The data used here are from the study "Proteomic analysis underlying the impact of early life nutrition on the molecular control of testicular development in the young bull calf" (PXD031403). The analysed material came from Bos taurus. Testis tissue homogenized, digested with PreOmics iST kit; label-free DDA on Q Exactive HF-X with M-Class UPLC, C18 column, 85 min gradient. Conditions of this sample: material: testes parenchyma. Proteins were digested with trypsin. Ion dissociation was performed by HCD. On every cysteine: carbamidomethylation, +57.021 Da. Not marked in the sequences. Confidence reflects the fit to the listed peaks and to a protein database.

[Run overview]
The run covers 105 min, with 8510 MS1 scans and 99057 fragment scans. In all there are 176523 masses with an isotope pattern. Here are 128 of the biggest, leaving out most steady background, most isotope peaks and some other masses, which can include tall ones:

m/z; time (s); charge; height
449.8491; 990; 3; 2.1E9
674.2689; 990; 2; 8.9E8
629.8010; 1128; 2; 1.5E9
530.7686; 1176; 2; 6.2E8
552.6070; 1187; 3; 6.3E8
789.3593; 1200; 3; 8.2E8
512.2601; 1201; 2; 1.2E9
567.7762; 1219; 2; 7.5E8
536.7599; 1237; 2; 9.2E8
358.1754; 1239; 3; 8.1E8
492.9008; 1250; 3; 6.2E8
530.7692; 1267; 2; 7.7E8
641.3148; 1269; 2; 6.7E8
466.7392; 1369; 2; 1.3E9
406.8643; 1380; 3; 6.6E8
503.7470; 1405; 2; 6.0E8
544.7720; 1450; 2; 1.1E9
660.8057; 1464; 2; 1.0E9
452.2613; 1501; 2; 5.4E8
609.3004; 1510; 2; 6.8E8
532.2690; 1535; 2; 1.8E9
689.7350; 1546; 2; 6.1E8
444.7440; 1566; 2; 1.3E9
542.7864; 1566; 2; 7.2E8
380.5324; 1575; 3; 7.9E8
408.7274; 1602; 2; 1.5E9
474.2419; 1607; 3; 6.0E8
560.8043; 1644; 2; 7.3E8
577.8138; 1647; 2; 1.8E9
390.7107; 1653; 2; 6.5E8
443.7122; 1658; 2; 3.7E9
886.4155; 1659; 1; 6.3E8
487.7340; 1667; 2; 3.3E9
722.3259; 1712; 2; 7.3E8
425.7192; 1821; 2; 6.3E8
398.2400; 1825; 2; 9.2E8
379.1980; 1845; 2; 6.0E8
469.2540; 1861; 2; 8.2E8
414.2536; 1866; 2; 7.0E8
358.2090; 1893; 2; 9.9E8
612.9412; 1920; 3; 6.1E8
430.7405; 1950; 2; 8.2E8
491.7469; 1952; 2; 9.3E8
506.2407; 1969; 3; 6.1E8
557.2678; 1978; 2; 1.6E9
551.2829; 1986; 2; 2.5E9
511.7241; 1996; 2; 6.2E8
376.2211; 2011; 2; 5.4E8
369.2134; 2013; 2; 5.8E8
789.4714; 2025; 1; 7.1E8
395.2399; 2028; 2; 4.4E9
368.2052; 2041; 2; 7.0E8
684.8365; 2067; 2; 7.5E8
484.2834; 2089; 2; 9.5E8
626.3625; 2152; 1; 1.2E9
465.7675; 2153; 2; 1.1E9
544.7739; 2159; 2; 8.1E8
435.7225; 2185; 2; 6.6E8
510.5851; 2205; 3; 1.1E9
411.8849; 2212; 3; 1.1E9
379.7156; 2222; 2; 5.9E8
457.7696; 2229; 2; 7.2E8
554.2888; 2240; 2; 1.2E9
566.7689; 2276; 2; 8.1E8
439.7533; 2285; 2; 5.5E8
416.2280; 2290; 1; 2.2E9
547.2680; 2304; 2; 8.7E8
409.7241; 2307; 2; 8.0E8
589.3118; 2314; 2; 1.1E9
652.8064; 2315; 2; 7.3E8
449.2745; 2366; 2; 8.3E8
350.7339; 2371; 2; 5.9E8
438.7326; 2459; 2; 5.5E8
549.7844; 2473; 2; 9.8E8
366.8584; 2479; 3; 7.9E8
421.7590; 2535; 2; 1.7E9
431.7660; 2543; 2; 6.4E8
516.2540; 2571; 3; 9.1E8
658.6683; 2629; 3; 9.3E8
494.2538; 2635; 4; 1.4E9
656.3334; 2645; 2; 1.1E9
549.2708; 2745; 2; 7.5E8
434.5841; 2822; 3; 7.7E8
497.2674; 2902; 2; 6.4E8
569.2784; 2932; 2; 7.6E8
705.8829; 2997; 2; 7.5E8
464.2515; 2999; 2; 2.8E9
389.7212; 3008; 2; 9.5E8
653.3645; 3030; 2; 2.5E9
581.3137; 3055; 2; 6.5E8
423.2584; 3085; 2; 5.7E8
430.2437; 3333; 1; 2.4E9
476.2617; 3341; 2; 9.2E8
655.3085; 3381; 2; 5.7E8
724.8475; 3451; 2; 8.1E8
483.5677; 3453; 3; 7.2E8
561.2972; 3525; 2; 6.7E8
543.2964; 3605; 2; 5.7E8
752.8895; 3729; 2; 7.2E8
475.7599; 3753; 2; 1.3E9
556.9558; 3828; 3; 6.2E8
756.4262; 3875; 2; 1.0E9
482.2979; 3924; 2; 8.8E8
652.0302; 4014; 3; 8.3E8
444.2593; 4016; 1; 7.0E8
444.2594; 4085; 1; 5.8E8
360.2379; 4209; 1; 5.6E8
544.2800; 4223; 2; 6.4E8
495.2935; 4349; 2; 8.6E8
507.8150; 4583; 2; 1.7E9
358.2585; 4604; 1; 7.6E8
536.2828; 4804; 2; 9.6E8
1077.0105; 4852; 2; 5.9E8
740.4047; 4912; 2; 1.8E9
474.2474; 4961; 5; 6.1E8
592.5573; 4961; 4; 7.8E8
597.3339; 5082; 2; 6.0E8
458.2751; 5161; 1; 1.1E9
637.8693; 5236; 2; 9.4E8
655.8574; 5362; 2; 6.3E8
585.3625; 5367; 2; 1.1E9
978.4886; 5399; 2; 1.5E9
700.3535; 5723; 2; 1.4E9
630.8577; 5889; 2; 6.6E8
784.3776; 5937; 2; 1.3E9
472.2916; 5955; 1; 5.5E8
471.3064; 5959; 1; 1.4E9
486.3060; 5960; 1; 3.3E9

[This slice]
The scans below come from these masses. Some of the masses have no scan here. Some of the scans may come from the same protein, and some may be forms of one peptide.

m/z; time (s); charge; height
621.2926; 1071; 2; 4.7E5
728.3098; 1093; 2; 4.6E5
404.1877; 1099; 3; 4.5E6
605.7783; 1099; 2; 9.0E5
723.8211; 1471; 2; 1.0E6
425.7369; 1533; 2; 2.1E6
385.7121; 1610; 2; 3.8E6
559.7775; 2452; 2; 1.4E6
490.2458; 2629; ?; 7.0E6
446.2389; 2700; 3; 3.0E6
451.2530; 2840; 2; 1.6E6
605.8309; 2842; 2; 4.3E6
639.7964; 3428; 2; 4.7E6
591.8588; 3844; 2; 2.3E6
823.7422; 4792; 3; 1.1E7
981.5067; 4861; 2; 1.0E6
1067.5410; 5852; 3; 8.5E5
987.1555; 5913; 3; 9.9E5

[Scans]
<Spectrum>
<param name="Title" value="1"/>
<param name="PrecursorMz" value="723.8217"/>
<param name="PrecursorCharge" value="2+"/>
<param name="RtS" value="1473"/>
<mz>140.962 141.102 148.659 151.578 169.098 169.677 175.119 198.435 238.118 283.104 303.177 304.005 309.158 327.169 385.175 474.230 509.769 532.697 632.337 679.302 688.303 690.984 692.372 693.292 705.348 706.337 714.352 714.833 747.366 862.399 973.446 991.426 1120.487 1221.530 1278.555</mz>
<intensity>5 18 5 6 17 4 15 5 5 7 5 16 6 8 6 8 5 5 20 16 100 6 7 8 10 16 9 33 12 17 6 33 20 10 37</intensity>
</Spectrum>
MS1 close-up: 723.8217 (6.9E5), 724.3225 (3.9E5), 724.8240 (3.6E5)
Matched peaks: {"y1 +R": 175.119, "y2 +Q": 303.177, "y5 +SEL": 632.337, "y6 +D": 747.366, "y7 +D": 862.399, "y8 +E": 991.426, "y9 +E": 1120.487, "y10 +T": 1221.530, "y11 +G": 1278.555, "y12++ +P": 688.303, "b2 +AP": 169.098, "b4 +GT": 327.169, "y12-H2O++": 679.302, "b4-H2O": 309.158, "a2": 141.102, "int. PGTE": 385.175}
Call: APGTEEDDSELQR
Chance of being right: 0.99
Other candidates: n/a
From: Nuclear cap-binding protein subunit 3 (NCBP3, E1BM89)

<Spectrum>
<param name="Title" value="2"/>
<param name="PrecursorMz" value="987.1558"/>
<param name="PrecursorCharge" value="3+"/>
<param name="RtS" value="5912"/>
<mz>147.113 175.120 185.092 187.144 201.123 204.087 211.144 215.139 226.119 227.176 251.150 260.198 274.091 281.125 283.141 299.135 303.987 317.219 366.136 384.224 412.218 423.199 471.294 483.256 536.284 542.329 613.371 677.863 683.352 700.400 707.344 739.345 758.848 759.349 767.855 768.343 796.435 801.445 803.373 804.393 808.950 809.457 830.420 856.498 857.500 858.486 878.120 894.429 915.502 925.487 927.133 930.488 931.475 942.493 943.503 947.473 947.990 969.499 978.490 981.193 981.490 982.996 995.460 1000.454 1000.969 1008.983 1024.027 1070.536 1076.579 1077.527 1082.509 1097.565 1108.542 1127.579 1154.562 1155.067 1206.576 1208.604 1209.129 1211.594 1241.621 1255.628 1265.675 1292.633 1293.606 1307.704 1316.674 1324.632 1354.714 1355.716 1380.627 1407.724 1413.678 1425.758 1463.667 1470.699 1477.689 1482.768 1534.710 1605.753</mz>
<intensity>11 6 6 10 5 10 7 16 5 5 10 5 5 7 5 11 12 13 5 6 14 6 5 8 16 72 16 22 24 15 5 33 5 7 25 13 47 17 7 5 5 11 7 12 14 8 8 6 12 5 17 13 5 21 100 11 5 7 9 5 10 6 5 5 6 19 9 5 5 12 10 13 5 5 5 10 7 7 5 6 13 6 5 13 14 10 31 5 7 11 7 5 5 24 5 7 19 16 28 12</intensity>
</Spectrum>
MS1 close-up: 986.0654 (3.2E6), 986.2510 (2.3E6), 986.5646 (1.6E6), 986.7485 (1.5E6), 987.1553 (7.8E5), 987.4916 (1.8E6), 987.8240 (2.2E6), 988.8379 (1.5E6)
Matched peaks: {"y1 +K": 147.113, "y2 +L": 260.198, "y3 +G": 317.219, "y5 +PQ": 542.329, "y6 +A": 613.371, "y7 +S": 700.400, "y8 +T": 801.445, "y9 +E": 930.488, "y10 +M(ox)": 1077.527, "y11 +E": 1206.576, "y12 +S": 1293.606, "y13 +S": 1380.627, "y14 +P": 1477.689, "y14++": 739.345, "y15 +G": 1534.710, "y15++": 767.855, "y16 +A": 1605.753, "y16++": 803.373, "y20++": 1008.983, "y21++ +F": 1082.509, "b4": 423.199, "b5 +L": 536.284, "b6 +F": 683.352, "b7 +L": 796.435, "b8 +F": 943.503, "b10 +PS": 1127.579, "b11 +N": 1241.621, "b12 +L": 1354.714, "b12++": 677.863, "b13 +A": 1425.758, "b14 +G": 1482.768, "y14-CH4SO": 1413.678, "y14-CH4SO++": 707.344, "y15-CH4SO": 1470.699, "y15-H2O++": 758.848, "y15-NH3++": 759.349, "y20-NH3++": 1000.454, "y25-H2O++": 1316.674, "b8-H2O": 925.487, "b13-H2O": 1407.724, "precursor-NH3+++": 981.490, "int. PS": 185.092, "int. PQ": 226.119, "int. LL": 227.176, "int. PSN-H2O": 281.125, "int. PQG": 283.141, "int. PSN": 299.135, "int. PSNL": 412.218, "int. PSNLA": 483.256, "b12 iso1": 1355.716}
Call: HGDLLFLFPSNLAGPSSEM(ox)ETSAPQGLK
Chance of being right: 0.99
Other candidates: n/a
From: NPL4 homolog, ubiquitin recognition factor (NPLOC4, F1N7U2)

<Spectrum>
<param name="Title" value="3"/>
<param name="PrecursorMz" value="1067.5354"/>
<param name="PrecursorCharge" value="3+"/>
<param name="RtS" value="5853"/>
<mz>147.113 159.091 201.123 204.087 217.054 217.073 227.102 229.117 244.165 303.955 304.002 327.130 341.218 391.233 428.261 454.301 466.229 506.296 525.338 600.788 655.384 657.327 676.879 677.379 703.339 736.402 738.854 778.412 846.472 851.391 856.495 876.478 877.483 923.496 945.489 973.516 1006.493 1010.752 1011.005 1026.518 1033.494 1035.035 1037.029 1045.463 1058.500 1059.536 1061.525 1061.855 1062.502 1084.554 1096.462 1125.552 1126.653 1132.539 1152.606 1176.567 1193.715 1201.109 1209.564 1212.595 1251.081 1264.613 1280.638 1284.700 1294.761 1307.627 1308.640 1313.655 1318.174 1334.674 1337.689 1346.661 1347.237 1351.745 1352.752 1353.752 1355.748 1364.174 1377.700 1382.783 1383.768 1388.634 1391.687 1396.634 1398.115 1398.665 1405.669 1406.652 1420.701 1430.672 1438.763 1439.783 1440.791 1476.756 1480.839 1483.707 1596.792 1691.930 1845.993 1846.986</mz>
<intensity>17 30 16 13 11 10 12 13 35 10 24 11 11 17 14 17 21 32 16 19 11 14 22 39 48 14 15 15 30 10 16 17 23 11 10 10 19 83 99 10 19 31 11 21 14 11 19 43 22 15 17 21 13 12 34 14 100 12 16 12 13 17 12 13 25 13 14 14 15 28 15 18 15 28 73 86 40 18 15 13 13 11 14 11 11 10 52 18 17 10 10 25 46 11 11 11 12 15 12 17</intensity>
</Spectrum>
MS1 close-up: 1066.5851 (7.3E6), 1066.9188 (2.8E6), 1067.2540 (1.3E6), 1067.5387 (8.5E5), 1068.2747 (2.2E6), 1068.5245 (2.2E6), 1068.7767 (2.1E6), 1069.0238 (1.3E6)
Matched peaks: {"y1 +K": 147.113, "y9": 1033.494, "y10 +V": 1132.539, "y12 +DV": 1346.661, "y13 +H": 1483.707, "y14 +L": 1596.792, "y24++": 1308.640, "b2 +DL": 229.117, "b14": 1476.756, "b19++": 1035.035, "b20++ +V": 1084.554, "y25-H2O++": 1364.174, "b19-NH3++": 1026.518, "a2": 201.123, "precursor-H2O+++": 1061.525, "precursor-NH3+++": 1061.855}
Call: DLINEGHAATQLVNQLHDVVVENDNLSDK
Chance of being right: 0.90
Other candidates: n/a
From: Replication factor C subunit 4 (RFC4, A0A3Q1M190)

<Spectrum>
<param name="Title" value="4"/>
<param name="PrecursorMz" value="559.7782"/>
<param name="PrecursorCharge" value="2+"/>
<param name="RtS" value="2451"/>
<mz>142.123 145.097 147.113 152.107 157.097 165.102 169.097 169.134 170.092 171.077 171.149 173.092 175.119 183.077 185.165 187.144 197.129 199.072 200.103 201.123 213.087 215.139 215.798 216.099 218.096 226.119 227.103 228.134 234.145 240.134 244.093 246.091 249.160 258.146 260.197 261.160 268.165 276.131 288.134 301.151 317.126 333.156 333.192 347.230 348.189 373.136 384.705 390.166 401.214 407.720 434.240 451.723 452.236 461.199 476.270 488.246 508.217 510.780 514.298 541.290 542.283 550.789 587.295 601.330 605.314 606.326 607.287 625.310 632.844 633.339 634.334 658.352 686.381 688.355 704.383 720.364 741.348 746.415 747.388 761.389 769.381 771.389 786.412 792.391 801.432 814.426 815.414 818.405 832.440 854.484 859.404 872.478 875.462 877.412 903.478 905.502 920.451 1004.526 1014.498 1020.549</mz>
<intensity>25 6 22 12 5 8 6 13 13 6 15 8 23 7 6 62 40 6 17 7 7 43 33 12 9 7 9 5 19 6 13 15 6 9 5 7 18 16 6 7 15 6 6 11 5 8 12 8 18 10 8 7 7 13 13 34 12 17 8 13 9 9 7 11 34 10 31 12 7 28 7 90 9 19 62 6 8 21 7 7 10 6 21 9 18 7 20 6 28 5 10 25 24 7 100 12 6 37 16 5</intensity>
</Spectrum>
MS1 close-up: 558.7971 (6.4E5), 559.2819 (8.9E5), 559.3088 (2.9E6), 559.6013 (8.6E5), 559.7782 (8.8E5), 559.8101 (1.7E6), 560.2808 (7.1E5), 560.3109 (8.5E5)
Matched peaks: {"y1 +K": 147.113, "y2 +W": 333.192, "y3 +T": 434.240, "y5 +AQ": 633.339, "y6 +L": 746.415, "y7 +E": 875.462, "b2 +NE": 244.093, "b3 +E": 373.136, "a2": 216.099}
Call: NEELAQTWK
Chance of being right: 0.90
Other candidates: n/a
From: NPL4 homolog, ubiquitin recognition factor (NPLOC4, F1N7U2)
Apparently also in the isolation window: LTAQVEELSK (2+), giving b2 215.139, y2 234.145, y3 347.230, y4 476.270, y5 605.314, y6 704.383, b7 771.389, y7 832.440, y8 903.478, y9 1004.526

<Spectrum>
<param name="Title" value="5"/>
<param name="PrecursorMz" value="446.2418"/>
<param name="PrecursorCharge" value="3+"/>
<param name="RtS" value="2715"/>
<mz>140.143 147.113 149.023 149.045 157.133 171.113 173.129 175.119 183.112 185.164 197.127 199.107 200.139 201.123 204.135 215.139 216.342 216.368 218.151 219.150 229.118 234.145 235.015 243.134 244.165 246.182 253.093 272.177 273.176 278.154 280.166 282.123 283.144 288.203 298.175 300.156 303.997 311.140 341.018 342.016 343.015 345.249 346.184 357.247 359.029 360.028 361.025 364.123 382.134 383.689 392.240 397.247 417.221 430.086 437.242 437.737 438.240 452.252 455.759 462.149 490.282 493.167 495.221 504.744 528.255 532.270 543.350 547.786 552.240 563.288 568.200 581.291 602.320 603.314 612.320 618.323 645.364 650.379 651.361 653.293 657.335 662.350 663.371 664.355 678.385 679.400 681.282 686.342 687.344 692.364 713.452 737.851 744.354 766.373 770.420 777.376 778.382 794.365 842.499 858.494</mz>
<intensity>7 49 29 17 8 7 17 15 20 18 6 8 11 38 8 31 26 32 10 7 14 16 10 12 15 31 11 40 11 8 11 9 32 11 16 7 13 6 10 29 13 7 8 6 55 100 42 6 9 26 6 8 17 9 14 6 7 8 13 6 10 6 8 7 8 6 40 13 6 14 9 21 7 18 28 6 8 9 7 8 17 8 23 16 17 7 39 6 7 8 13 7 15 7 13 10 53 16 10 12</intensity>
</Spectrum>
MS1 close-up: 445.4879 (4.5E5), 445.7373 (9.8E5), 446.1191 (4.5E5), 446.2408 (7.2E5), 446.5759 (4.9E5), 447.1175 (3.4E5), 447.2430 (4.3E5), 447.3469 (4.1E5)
Matched peaks: {"y1 +K": 147.113, "y2 +V": 246.182, "y3 +V": 345.249, "y3++": 173.129, "y5 +PT": 543.350, "y5++": 272.177, "y7 +GL": 713.452, "y8 +E": 842.499, "y9++ +H": 490.282, "y11++ +ED": 612.320, "b2 +LE": 243.134, "b4 +DH": 495.221, "b6 +EG": 681.282, "b7 +L": 794.365, "y11-H2O++": 603.314, "a2": 215.139, "a6": 653.293, "a7": 766.373, "int. PTV-H2O": 280.166, "int. PTV": 298.175, "int. EGL": 300.156, "int. EDH-H2O": 364.123, "int. EDH": 382.134, "int. PTVV": 397.247}
Call: LEDHEGLPTVVK
Chance of being right: 0.99
Other candidates: n/a
From: Cysteine--tRNA ligase, cytoplasmic (CARS1, A0AAF6DLF4)

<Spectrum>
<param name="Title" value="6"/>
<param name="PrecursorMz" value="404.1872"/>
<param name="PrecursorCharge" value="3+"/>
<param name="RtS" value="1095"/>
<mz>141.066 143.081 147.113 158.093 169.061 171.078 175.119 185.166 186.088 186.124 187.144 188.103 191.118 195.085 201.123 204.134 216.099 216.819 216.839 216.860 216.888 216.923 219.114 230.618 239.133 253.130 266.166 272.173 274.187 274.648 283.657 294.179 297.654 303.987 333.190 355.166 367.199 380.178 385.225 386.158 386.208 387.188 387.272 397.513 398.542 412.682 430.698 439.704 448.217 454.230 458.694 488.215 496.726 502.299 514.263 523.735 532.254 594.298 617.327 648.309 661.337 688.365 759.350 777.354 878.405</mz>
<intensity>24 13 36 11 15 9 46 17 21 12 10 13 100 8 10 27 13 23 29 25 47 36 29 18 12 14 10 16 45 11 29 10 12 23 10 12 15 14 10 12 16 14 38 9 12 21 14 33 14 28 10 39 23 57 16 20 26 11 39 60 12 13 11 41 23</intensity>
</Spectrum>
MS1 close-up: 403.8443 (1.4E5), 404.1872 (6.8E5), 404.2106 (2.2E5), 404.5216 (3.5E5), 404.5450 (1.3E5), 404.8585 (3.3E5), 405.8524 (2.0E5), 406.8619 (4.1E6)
Matched peaks: {"y1 +K": 147.113, "y2 +G": 204.134, "y3 +Y": 367.199, "y4 +S": 454.230, "y6 +GH": 648.309, "y7 +E": 777.354, "y8 +T": 878.405, "y8++": 439.704, "y9++ +N": 496.726, "y10+++ +A": 355.166, "b2 +FA": 219.114, "y2-H2O": 186.124, "y7-H2O": 759.350, "y7-H2O++": 380.178, "y8-H2O++": 430.698, "y9-NH3++": 488.215, "y10-NH3++": 523.735, "a2": 191.118}
Call: FANTEGHSYGK
Chance of being right: 0.99
Other candidates: n/a
From: Cysteine--tRNA ligase, cytoplasmic (CARS1, A0AAF6DLF4)
Apparently also in the isolation window: HKQEADDIVR (3+), giving y1 175.119, y2 274.187, y3 387.272, y4 502.299, b5 594.298, y5 617.327, y6 688.365

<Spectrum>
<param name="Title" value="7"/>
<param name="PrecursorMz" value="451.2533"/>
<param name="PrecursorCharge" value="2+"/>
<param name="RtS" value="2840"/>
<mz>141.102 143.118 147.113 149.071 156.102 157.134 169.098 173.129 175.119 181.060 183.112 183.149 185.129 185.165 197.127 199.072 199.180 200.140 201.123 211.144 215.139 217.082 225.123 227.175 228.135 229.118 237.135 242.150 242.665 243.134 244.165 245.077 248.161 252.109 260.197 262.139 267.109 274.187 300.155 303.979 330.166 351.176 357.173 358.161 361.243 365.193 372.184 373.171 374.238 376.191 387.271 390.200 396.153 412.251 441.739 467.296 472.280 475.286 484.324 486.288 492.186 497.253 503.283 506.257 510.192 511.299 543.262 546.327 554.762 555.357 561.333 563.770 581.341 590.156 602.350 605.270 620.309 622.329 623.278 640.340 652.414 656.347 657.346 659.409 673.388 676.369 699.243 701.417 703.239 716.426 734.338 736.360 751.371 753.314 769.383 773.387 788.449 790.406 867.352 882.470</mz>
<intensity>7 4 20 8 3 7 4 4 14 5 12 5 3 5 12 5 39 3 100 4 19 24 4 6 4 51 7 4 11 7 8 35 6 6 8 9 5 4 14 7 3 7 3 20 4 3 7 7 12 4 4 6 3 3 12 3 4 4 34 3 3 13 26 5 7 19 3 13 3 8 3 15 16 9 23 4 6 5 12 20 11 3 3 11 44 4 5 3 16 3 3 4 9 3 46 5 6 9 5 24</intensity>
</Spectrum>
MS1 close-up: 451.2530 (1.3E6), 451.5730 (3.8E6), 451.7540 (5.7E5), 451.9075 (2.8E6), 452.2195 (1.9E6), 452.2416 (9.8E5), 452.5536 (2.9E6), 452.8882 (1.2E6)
Matched peaks: {"y1 +K": 147.113, "y2 +D": 262.139, "y3 +Q": 390.200, "y4 +L": 503.283, "y5 +V": 602.350, "y6 +A": 673.388, "b2 +DL": 229.118, "b3 +A": 300.155, "y3-H2O": 372.184, "y3-NH3": 373.171, "a2": 201.123}
Call: DLAVLQDK
Chance of being right: 0.99
Other candidates: n/a
From: DAB2 interacting protein (DAB2IP, A0A3Q1LQ88)
Apparently also in the isolation window: ILDEIEEHNIK (3+), giving b2 227.175, y2 260.197, y3 374.238, y4 511.299, y5 640.340, y6 769.383, y7 882.470

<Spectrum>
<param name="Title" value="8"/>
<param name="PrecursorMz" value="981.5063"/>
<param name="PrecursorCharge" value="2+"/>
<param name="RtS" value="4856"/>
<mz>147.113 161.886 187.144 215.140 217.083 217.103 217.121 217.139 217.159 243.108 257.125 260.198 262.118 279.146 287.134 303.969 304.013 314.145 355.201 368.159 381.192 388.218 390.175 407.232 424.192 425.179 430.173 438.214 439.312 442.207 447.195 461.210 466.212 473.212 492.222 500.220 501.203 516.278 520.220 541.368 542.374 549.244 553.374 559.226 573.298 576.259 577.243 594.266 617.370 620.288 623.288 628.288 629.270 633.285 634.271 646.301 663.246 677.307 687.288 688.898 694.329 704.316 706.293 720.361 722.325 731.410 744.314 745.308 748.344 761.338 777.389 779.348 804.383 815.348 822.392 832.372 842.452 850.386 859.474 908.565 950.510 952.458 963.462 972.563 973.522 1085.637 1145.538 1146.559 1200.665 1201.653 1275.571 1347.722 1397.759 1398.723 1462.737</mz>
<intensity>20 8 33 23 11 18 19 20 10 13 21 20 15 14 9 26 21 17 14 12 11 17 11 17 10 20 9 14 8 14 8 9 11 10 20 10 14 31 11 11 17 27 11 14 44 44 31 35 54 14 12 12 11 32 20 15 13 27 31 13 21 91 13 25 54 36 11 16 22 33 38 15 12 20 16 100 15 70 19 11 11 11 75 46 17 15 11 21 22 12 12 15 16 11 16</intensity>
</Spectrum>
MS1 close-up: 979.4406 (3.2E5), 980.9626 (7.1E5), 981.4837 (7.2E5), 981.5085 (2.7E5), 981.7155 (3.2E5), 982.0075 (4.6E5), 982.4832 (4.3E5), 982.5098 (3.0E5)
Matched peaks: {"y1 +K": 147.113, "y2 +I": 260.198, "y3 +M(ox)": 407.232, "y5 +PL": 617.370, "y6 +N": 731.410, "y7 +Q": 859.474, "y8 +L": 972.563, "y9 +I": 1085.637, "y10 +D": 1200.665, "y11 +M(ox)": 1347.722, "b2 +TI": 215.140, "y5-CH4SO": 553.374, "y7-NH3": 842.452, "b4-H2O": 355.201, "b7-NH3": 745.308, "a2": 187.144}
Call: TISAQNM(ox)DILQNPLM(ox)IK
Chance of being right: 0.99
Other candidates: n/a
From: Alpha-N-acetylgalactosaminidase (NAGA, Q58DH9)

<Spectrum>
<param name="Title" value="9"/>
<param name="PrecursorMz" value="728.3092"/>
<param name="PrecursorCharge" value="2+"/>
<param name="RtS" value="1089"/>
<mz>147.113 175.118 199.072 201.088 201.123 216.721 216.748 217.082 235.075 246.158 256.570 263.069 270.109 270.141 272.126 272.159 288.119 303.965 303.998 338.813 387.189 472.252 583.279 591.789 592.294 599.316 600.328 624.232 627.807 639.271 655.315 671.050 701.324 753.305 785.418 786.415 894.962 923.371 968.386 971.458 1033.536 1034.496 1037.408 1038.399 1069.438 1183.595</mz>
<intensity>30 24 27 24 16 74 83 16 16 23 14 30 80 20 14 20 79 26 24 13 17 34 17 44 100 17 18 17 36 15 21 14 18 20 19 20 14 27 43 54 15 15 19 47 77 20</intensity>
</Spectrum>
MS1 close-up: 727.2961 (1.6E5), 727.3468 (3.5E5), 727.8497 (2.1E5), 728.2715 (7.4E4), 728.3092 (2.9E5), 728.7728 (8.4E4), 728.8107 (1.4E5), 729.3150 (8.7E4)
Matched peaks: {"y1 +R": 175.118, "y2 +A": 246.158, "y4 +PE": 472.252, "y6 +NS(ph)": 753.305, "y8 +SQ": 968.386, "y9 +T": 1069.438, "b2 +DT": 217.082, "b3 +A": 288.119, "b4 +V": 387.189, "y6-H3PO4": 655.315, "y9-H3PO4": 971.458, "b2-H2O": 199.072, "b3-H2O": 270.109, "int. TAV": 272.159}
Call: DTAVTSQNS(ph)PEAR
Chance of being right: 0.95
Other candidates: n/a
From: Transcription elongation factor A protein 1 (TCEA1, Q29RL9)

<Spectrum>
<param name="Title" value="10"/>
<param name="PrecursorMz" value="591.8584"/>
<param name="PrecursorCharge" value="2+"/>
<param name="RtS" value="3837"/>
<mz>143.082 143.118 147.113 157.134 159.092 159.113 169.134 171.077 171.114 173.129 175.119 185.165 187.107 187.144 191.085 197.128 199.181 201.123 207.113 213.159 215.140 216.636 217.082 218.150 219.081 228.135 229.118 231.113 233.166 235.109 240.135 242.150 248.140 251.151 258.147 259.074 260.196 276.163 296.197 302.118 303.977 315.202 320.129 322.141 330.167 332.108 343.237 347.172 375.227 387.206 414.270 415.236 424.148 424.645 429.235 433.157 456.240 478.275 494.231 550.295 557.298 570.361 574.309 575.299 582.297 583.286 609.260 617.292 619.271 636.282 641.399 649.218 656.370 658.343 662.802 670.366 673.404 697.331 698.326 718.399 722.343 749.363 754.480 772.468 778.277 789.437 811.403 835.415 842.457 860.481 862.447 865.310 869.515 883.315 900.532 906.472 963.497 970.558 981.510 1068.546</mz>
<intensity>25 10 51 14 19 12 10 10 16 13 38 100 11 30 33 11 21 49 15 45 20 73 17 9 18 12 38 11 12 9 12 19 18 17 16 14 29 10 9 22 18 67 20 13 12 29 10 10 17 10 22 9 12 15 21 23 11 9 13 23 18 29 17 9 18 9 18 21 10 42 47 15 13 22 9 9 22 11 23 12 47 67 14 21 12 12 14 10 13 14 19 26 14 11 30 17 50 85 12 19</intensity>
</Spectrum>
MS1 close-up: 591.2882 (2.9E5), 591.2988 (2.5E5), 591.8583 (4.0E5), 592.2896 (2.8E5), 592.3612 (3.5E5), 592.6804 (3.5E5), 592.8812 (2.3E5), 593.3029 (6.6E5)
Matched peaks: {"y1 +K": 147.113, "y2 +A": 218.150, "y3 +P": 315.202, "y4 +V": 414.270, "y6 +GV": 570.361, "y7 +A": 641.399, "y8 +I": 754.480, "y9 +D": 869.515, "y10 +T": 970.558, "b2 +VI": 213.159, "b4 +TD": 429.235, "y2-NH3": 201.123, "b3-H2O": 296.197, "a2": 185.165, "int. AGV": 228.135, "int. IAG": 242.150, "int. ITD": 330.167}
Call: VITDIAGVVPAK
Chance of being right: 0.99
Other candidates: n/a
From: Replication factor C subunit 4 (RFC4, A0A3Q1M190)

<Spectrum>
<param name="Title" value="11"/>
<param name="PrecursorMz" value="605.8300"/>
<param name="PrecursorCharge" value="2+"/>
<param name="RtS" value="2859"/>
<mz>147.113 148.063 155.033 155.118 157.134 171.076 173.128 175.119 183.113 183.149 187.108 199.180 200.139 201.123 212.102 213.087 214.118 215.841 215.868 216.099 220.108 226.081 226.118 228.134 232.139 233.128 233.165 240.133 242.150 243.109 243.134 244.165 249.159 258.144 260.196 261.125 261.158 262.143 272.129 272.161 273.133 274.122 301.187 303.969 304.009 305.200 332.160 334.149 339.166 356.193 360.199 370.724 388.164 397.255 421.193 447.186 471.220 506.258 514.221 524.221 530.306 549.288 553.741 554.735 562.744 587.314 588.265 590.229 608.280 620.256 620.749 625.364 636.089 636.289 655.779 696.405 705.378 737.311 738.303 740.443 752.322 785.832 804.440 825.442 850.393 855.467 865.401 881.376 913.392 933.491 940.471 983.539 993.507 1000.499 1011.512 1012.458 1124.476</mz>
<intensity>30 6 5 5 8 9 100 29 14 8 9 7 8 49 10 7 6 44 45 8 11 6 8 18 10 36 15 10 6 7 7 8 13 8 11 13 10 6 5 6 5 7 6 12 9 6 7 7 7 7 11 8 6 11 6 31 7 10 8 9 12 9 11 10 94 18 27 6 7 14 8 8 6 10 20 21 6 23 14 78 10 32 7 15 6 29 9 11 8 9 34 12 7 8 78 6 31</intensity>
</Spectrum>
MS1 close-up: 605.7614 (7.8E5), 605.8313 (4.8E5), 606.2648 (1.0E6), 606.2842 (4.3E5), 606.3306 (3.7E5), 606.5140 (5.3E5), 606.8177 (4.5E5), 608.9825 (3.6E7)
Matched peaks: {"y1 +R": 175.119, "y2 +G": 232.139, "y3 +Q": 360.199, "y5 +GI": 530.306, "y7 +PL": 740.443, "y7++": 370.724, "y8 +D": 855.467, "y10++ +NQ": 549.288, "b2 +IN": 228.134, "b3 +Q": 356.193, "b4 +D": 471.220, "b3-NH3": 339.166, "a2": 200.139}
Call: INQDPLGIQGR
Chance of being right: 0.99
Other candidates: n/a
From: Alpha-N-acetylgalactosaminidase (NAGA, Q58DH9)

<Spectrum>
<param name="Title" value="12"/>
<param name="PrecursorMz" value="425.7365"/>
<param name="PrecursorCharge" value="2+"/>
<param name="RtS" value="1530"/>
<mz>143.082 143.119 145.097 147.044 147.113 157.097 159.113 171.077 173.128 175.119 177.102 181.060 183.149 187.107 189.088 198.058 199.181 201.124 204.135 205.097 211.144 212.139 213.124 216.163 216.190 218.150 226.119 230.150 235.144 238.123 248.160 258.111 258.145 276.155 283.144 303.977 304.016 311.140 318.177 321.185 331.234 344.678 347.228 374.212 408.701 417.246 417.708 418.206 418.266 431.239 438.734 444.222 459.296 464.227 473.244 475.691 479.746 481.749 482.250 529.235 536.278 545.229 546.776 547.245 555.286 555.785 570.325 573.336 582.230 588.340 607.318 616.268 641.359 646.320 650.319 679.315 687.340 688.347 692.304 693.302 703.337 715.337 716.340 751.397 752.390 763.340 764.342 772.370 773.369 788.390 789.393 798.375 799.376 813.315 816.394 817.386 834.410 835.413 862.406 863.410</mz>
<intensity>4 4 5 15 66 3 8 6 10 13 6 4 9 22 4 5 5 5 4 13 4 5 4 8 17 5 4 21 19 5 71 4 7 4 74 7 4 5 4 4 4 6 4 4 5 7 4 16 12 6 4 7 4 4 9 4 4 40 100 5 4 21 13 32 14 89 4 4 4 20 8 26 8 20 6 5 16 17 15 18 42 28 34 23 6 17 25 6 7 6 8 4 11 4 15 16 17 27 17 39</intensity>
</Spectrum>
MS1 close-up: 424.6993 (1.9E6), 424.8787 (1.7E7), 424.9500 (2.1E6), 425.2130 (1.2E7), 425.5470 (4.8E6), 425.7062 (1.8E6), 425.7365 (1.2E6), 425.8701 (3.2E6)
Matched peaks: {"y1 +K": 147.113, "y2 +A": 218.150, "y3 +L": 331.234, "y4 +Q": 459.296, "y4++": 230.150, "y5 +E": 588.340, "y6 +Y": 751.397, "y2-NH3": 201.124, "y5-H2O": 570.325, "b6-NH3": 687.340, "a2": 235.144}
Call: VYEQLAK
Chance of being right: 0.90
Other candidates: n/a
From: Protein UXT (UXT, Q32P97)

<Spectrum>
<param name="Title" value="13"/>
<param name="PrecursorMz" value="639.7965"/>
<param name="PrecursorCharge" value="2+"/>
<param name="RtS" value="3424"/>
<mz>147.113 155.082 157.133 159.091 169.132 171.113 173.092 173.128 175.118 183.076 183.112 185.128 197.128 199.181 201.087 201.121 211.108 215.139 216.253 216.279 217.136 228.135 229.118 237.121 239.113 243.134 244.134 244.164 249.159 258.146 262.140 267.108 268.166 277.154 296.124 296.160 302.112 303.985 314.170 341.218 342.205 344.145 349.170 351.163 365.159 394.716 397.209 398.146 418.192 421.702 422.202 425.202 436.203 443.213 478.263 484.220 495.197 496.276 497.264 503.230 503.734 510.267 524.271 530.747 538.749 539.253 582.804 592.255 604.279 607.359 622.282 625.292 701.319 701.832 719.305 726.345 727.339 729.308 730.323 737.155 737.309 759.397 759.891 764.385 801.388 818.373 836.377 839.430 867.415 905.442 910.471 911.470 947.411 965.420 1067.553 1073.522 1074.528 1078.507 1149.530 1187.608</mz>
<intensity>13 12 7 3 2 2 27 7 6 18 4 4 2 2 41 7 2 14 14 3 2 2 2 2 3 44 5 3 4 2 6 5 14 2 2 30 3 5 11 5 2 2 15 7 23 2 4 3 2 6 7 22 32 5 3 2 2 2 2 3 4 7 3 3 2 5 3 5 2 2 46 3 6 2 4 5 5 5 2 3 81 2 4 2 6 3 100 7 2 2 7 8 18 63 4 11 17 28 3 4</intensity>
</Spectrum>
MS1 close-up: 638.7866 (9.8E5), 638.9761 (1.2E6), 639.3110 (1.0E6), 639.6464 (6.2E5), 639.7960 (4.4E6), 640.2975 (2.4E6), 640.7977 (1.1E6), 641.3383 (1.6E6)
Matched peaks: {"y1 +K": 147.113, "y2 +D": 262.140, "y3 +S": 349.170, "y4 +S": 436.203, "y5 +W": 622.282, "y6 +D": 737.309, "y7 +V": 836.377, "y8 +E": 965.420, "y9 +L": 1078.507, "b2 +EA": 201.087, "b3 +L": 314.170, "b4 +E": 443.213, "y4-H2O": 418.192, "y6-H2O": 719.305, "y7-H2O": 818.373, "y8-H2O": 947.411, "y9-H2O++": 530.747, "b2-H2O": 183.076, "b3-H2O": 296.160, "b4-H2O": 425.202, "b5-H2O": 524.271, "a2": 173.092, "int. AL-CO": 157.133, "int. AL": 185.128, "int. EV-H2O": 211.108, "int. LE-CO": 215.139, "int. EV": 229.118, "int. LE": 243.134, "int. DW": 302.112, "int. LEV": 342.205, "int. EVD": 344.145, "imm W": 159.091}
Call: EALEVDWSSDK
Chance of being right: 0.99
Other candidates: n/a
From: SUMO-activating enzyme subunit 1 (SAE1, A2VE14)
Apparently also in the isolation window: HEMPPHIYAITDTAYR (3+), giving y1 175.118, b2 267.108, b3 398.146, b4 495.197, y4 510.267, b5 592.255, y5 625.292, y6 726.345, b6 729.308, y7 839.430, y9 1073.522

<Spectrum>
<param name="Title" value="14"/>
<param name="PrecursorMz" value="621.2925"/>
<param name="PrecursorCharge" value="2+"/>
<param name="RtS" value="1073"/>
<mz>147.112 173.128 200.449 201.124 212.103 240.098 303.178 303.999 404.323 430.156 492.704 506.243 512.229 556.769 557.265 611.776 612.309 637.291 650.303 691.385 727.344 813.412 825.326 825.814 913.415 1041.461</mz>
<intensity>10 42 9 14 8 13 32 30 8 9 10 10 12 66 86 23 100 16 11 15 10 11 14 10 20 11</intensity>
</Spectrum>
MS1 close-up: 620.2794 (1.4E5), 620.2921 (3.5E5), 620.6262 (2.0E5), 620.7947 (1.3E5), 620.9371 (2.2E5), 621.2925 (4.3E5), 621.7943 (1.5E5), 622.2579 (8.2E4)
Matched peaks: {"y2 +QR": 303.178, "y5 +PPD": 612.309, "y6 +D": 727.344, "y9 +QGE": 1041.461, "b2 +TV": 201.124, "y9-H2O++": 512.229, "a2": 173.128, "int. QGED": 430.156}
Call: TVQGEDPPDQR
Chance of being right: 0.99
Other candidates: n/a
From: Calmodulin regulated spectrin associated protein 1 (CAMSAP1, F1MYW2)

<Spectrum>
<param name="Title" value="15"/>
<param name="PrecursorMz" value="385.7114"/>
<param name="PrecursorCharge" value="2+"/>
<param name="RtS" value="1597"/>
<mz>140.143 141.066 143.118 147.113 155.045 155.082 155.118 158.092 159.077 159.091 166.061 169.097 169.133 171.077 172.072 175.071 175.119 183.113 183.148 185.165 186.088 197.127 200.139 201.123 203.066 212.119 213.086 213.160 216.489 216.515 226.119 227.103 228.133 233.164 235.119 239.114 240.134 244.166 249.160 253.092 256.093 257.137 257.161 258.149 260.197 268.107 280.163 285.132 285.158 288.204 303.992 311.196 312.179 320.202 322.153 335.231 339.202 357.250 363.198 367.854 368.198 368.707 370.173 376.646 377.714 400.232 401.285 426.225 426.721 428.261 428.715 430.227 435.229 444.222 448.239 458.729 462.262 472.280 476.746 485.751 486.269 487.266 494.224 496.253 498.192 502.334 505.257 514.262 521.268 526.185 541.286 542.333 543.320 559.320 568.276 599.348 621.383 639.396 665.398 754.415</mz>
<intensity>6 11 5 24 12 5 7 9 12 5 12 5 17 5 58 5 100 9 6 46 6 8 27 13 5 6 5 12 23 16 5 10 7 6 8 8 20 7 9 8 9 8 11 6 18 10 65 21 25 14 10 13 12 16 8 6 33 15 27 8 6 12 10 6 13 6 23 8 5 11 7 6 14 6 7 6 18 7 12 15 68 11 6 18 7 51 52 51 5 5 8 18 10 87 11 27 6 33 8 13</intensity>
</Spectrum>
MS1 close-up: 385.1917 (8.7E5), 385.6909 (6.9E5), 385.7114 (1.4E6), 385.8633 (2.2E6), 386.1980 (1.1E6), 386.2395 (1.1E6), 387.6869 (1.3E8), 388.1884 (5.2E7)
Matched peaks: {"y1 +R": 175.119, "y4 +VPD": 486.269, "y5 +L": 599.348, "b2 +GN": 172.072, "b3 +L": 285.158, "y1-NH3": 158.092, "y3-NH3": 370.173, "b2-NH3": 155.045, "a3": 257.161}
Call: GNLVPDR
Chance of being right: 0.45
Other candidates: n/a
From: Alpha-N-acetylgalactosaminidase (NAGA, Q58DH9), if the peptide is right
Apparently also in the isolation window: GAGTDDHTLIR (3+), giving b3 186.088, y2 288.204, y3 401.285, y4 502.334, y5 639.396, y6 754.415

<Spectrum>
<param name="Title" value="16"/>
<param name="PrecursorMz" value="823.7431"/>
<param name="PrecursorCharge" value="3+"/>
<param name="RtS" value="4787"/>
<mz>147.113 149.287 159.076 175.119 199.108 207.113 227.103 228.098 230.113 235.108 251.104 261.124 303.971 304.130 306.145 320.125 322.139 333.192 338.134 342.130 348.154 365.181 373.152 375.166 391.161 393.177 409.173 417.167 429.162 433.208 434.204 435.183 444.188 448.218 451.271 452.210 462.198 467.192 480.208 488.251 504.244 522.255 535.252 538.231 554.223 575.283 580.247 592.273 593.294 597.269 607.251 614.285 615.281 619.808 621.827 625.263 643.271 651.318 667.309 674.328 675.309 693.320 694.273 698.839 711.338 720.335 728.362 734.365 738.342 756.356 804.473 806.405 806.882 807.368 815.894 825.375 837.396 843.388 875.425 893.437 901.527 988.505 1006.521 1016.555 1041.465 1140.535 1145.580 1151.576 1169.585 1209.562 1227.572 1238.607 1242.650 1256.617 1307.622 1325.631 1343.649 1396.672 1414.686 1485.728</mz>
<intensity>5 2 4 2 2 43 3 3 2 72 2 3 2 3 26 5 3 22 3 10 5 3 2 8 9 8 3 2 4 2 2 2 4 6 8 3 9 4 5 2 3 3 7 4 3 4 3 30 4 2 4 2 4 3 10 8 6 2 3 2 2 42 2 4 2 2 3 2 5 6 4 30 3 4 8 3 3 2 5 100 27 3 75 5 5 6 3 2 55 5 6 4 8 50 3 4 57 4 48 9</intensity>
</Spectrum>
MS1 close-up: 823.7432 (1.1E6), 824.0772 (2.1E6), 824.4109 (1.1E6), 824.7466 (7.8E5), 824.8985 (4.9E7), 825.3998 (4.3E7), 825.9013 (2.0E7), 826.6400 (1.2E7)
Matched peaks: {"y1 +R": 175.119, "y7": 804.473, "y8 +P": 901.527, "y8++": 451.271, "y9 +D": 1016.555, "y10 +E": 1145.580, "y11 +P": 1242.650, "y11++": 621.827, "b9": 1041.465, "b10 +V": 1140.535, "b11 +S": 1227.572, "b11++": 614.285, "b11-H2O": 1209.562}
Call: GLTM(ox)LDHEQVSPEDPGAQFLIR
Chance of being right: 0.90
Other candidates: n/a
From: SUMO-activating enzyme subunit 1 (SAE1, A2VE14)

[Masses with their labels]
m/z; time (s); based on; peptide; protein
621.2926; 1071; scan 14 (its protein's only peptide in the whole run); TVQGEDPPDQR; CAMSAP1 (rests on one peptide)
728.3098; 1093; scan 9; DTAVTSQNS(ph)PEAR; TCEA1
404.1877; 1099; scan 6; FANTEGHSYGK; CARS1
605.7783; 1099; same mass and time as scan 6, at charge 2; FANTEGHSYGK; CARS1
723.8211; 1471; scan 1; APGTEEDDSELQR; NCBP3
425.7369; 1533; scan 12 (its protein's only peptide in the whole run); VYEQLAK; UXT (rests on one peptide)
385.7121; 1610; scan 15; GNLVPDR (only a guess); NAGA, if the peptide is right
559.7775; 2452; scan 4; NEELAQTWK; NPLOC4
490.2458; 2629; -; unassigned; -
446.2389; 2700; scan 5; LEDHEGLPTVVK; CARS1
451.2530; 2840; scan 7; DLAVLQDK; DAB2IP
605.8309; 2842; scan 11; INQDPLGIQGR; NAGA
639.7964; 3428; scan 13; EALEVDWSSDK; SAE1
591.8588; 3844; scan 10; VITDIAGVVPAK; RFC4
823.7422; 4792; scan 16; GLTM(ox)LDHEQVSPEDPGAQFLIR; SAE1
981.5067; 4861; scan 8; TISAQNM(ox)DILQNPLM(ox)IK; NAGA
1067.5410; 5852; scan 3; DLINEGHAATQLVNQLHDVVVENDNLSDK; RFC4
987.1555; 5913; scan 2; HGDLLFLFPSNLAGPSSEM(ox)ETSAPQGLK; NPLOC4

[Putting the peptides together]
- Scans 2 and 4: 2 peptides of NPL4 homolog, ubiquitin recognition factor (NPLOC4, F1N7U2). These scans cover residues 114-141 and 579-587 of its 651 residues.
- Scans 3 and 10: 2 peptides of Replication factor C subunit 4 (RFC4, A0A3Q1M190). These scans cover residues 261-272 and 295-323 of its 364 residues.
- Scans 5 and 6: 2 peptides of Cysteine--tRNA ligase, cytoplasmic (CARS1, A0AAF6DLF4). These scans cover residues 370-380 and 724-735 of its 843 residues.
- Scans 8 and 11: 2 peptides of Alpha-N-acetylgalactosaminidase (NAGA, Q58DH9). These scans cover residues 288-315 of its 411 residues. Scan 15 may belong here too.
- Scans 13 and 16: 2 peptides of SUMO-activating enzyme subunit 1 (SAE1, A2VE14). These scans cover residues 62-83 and 218-228 of its 346 residues.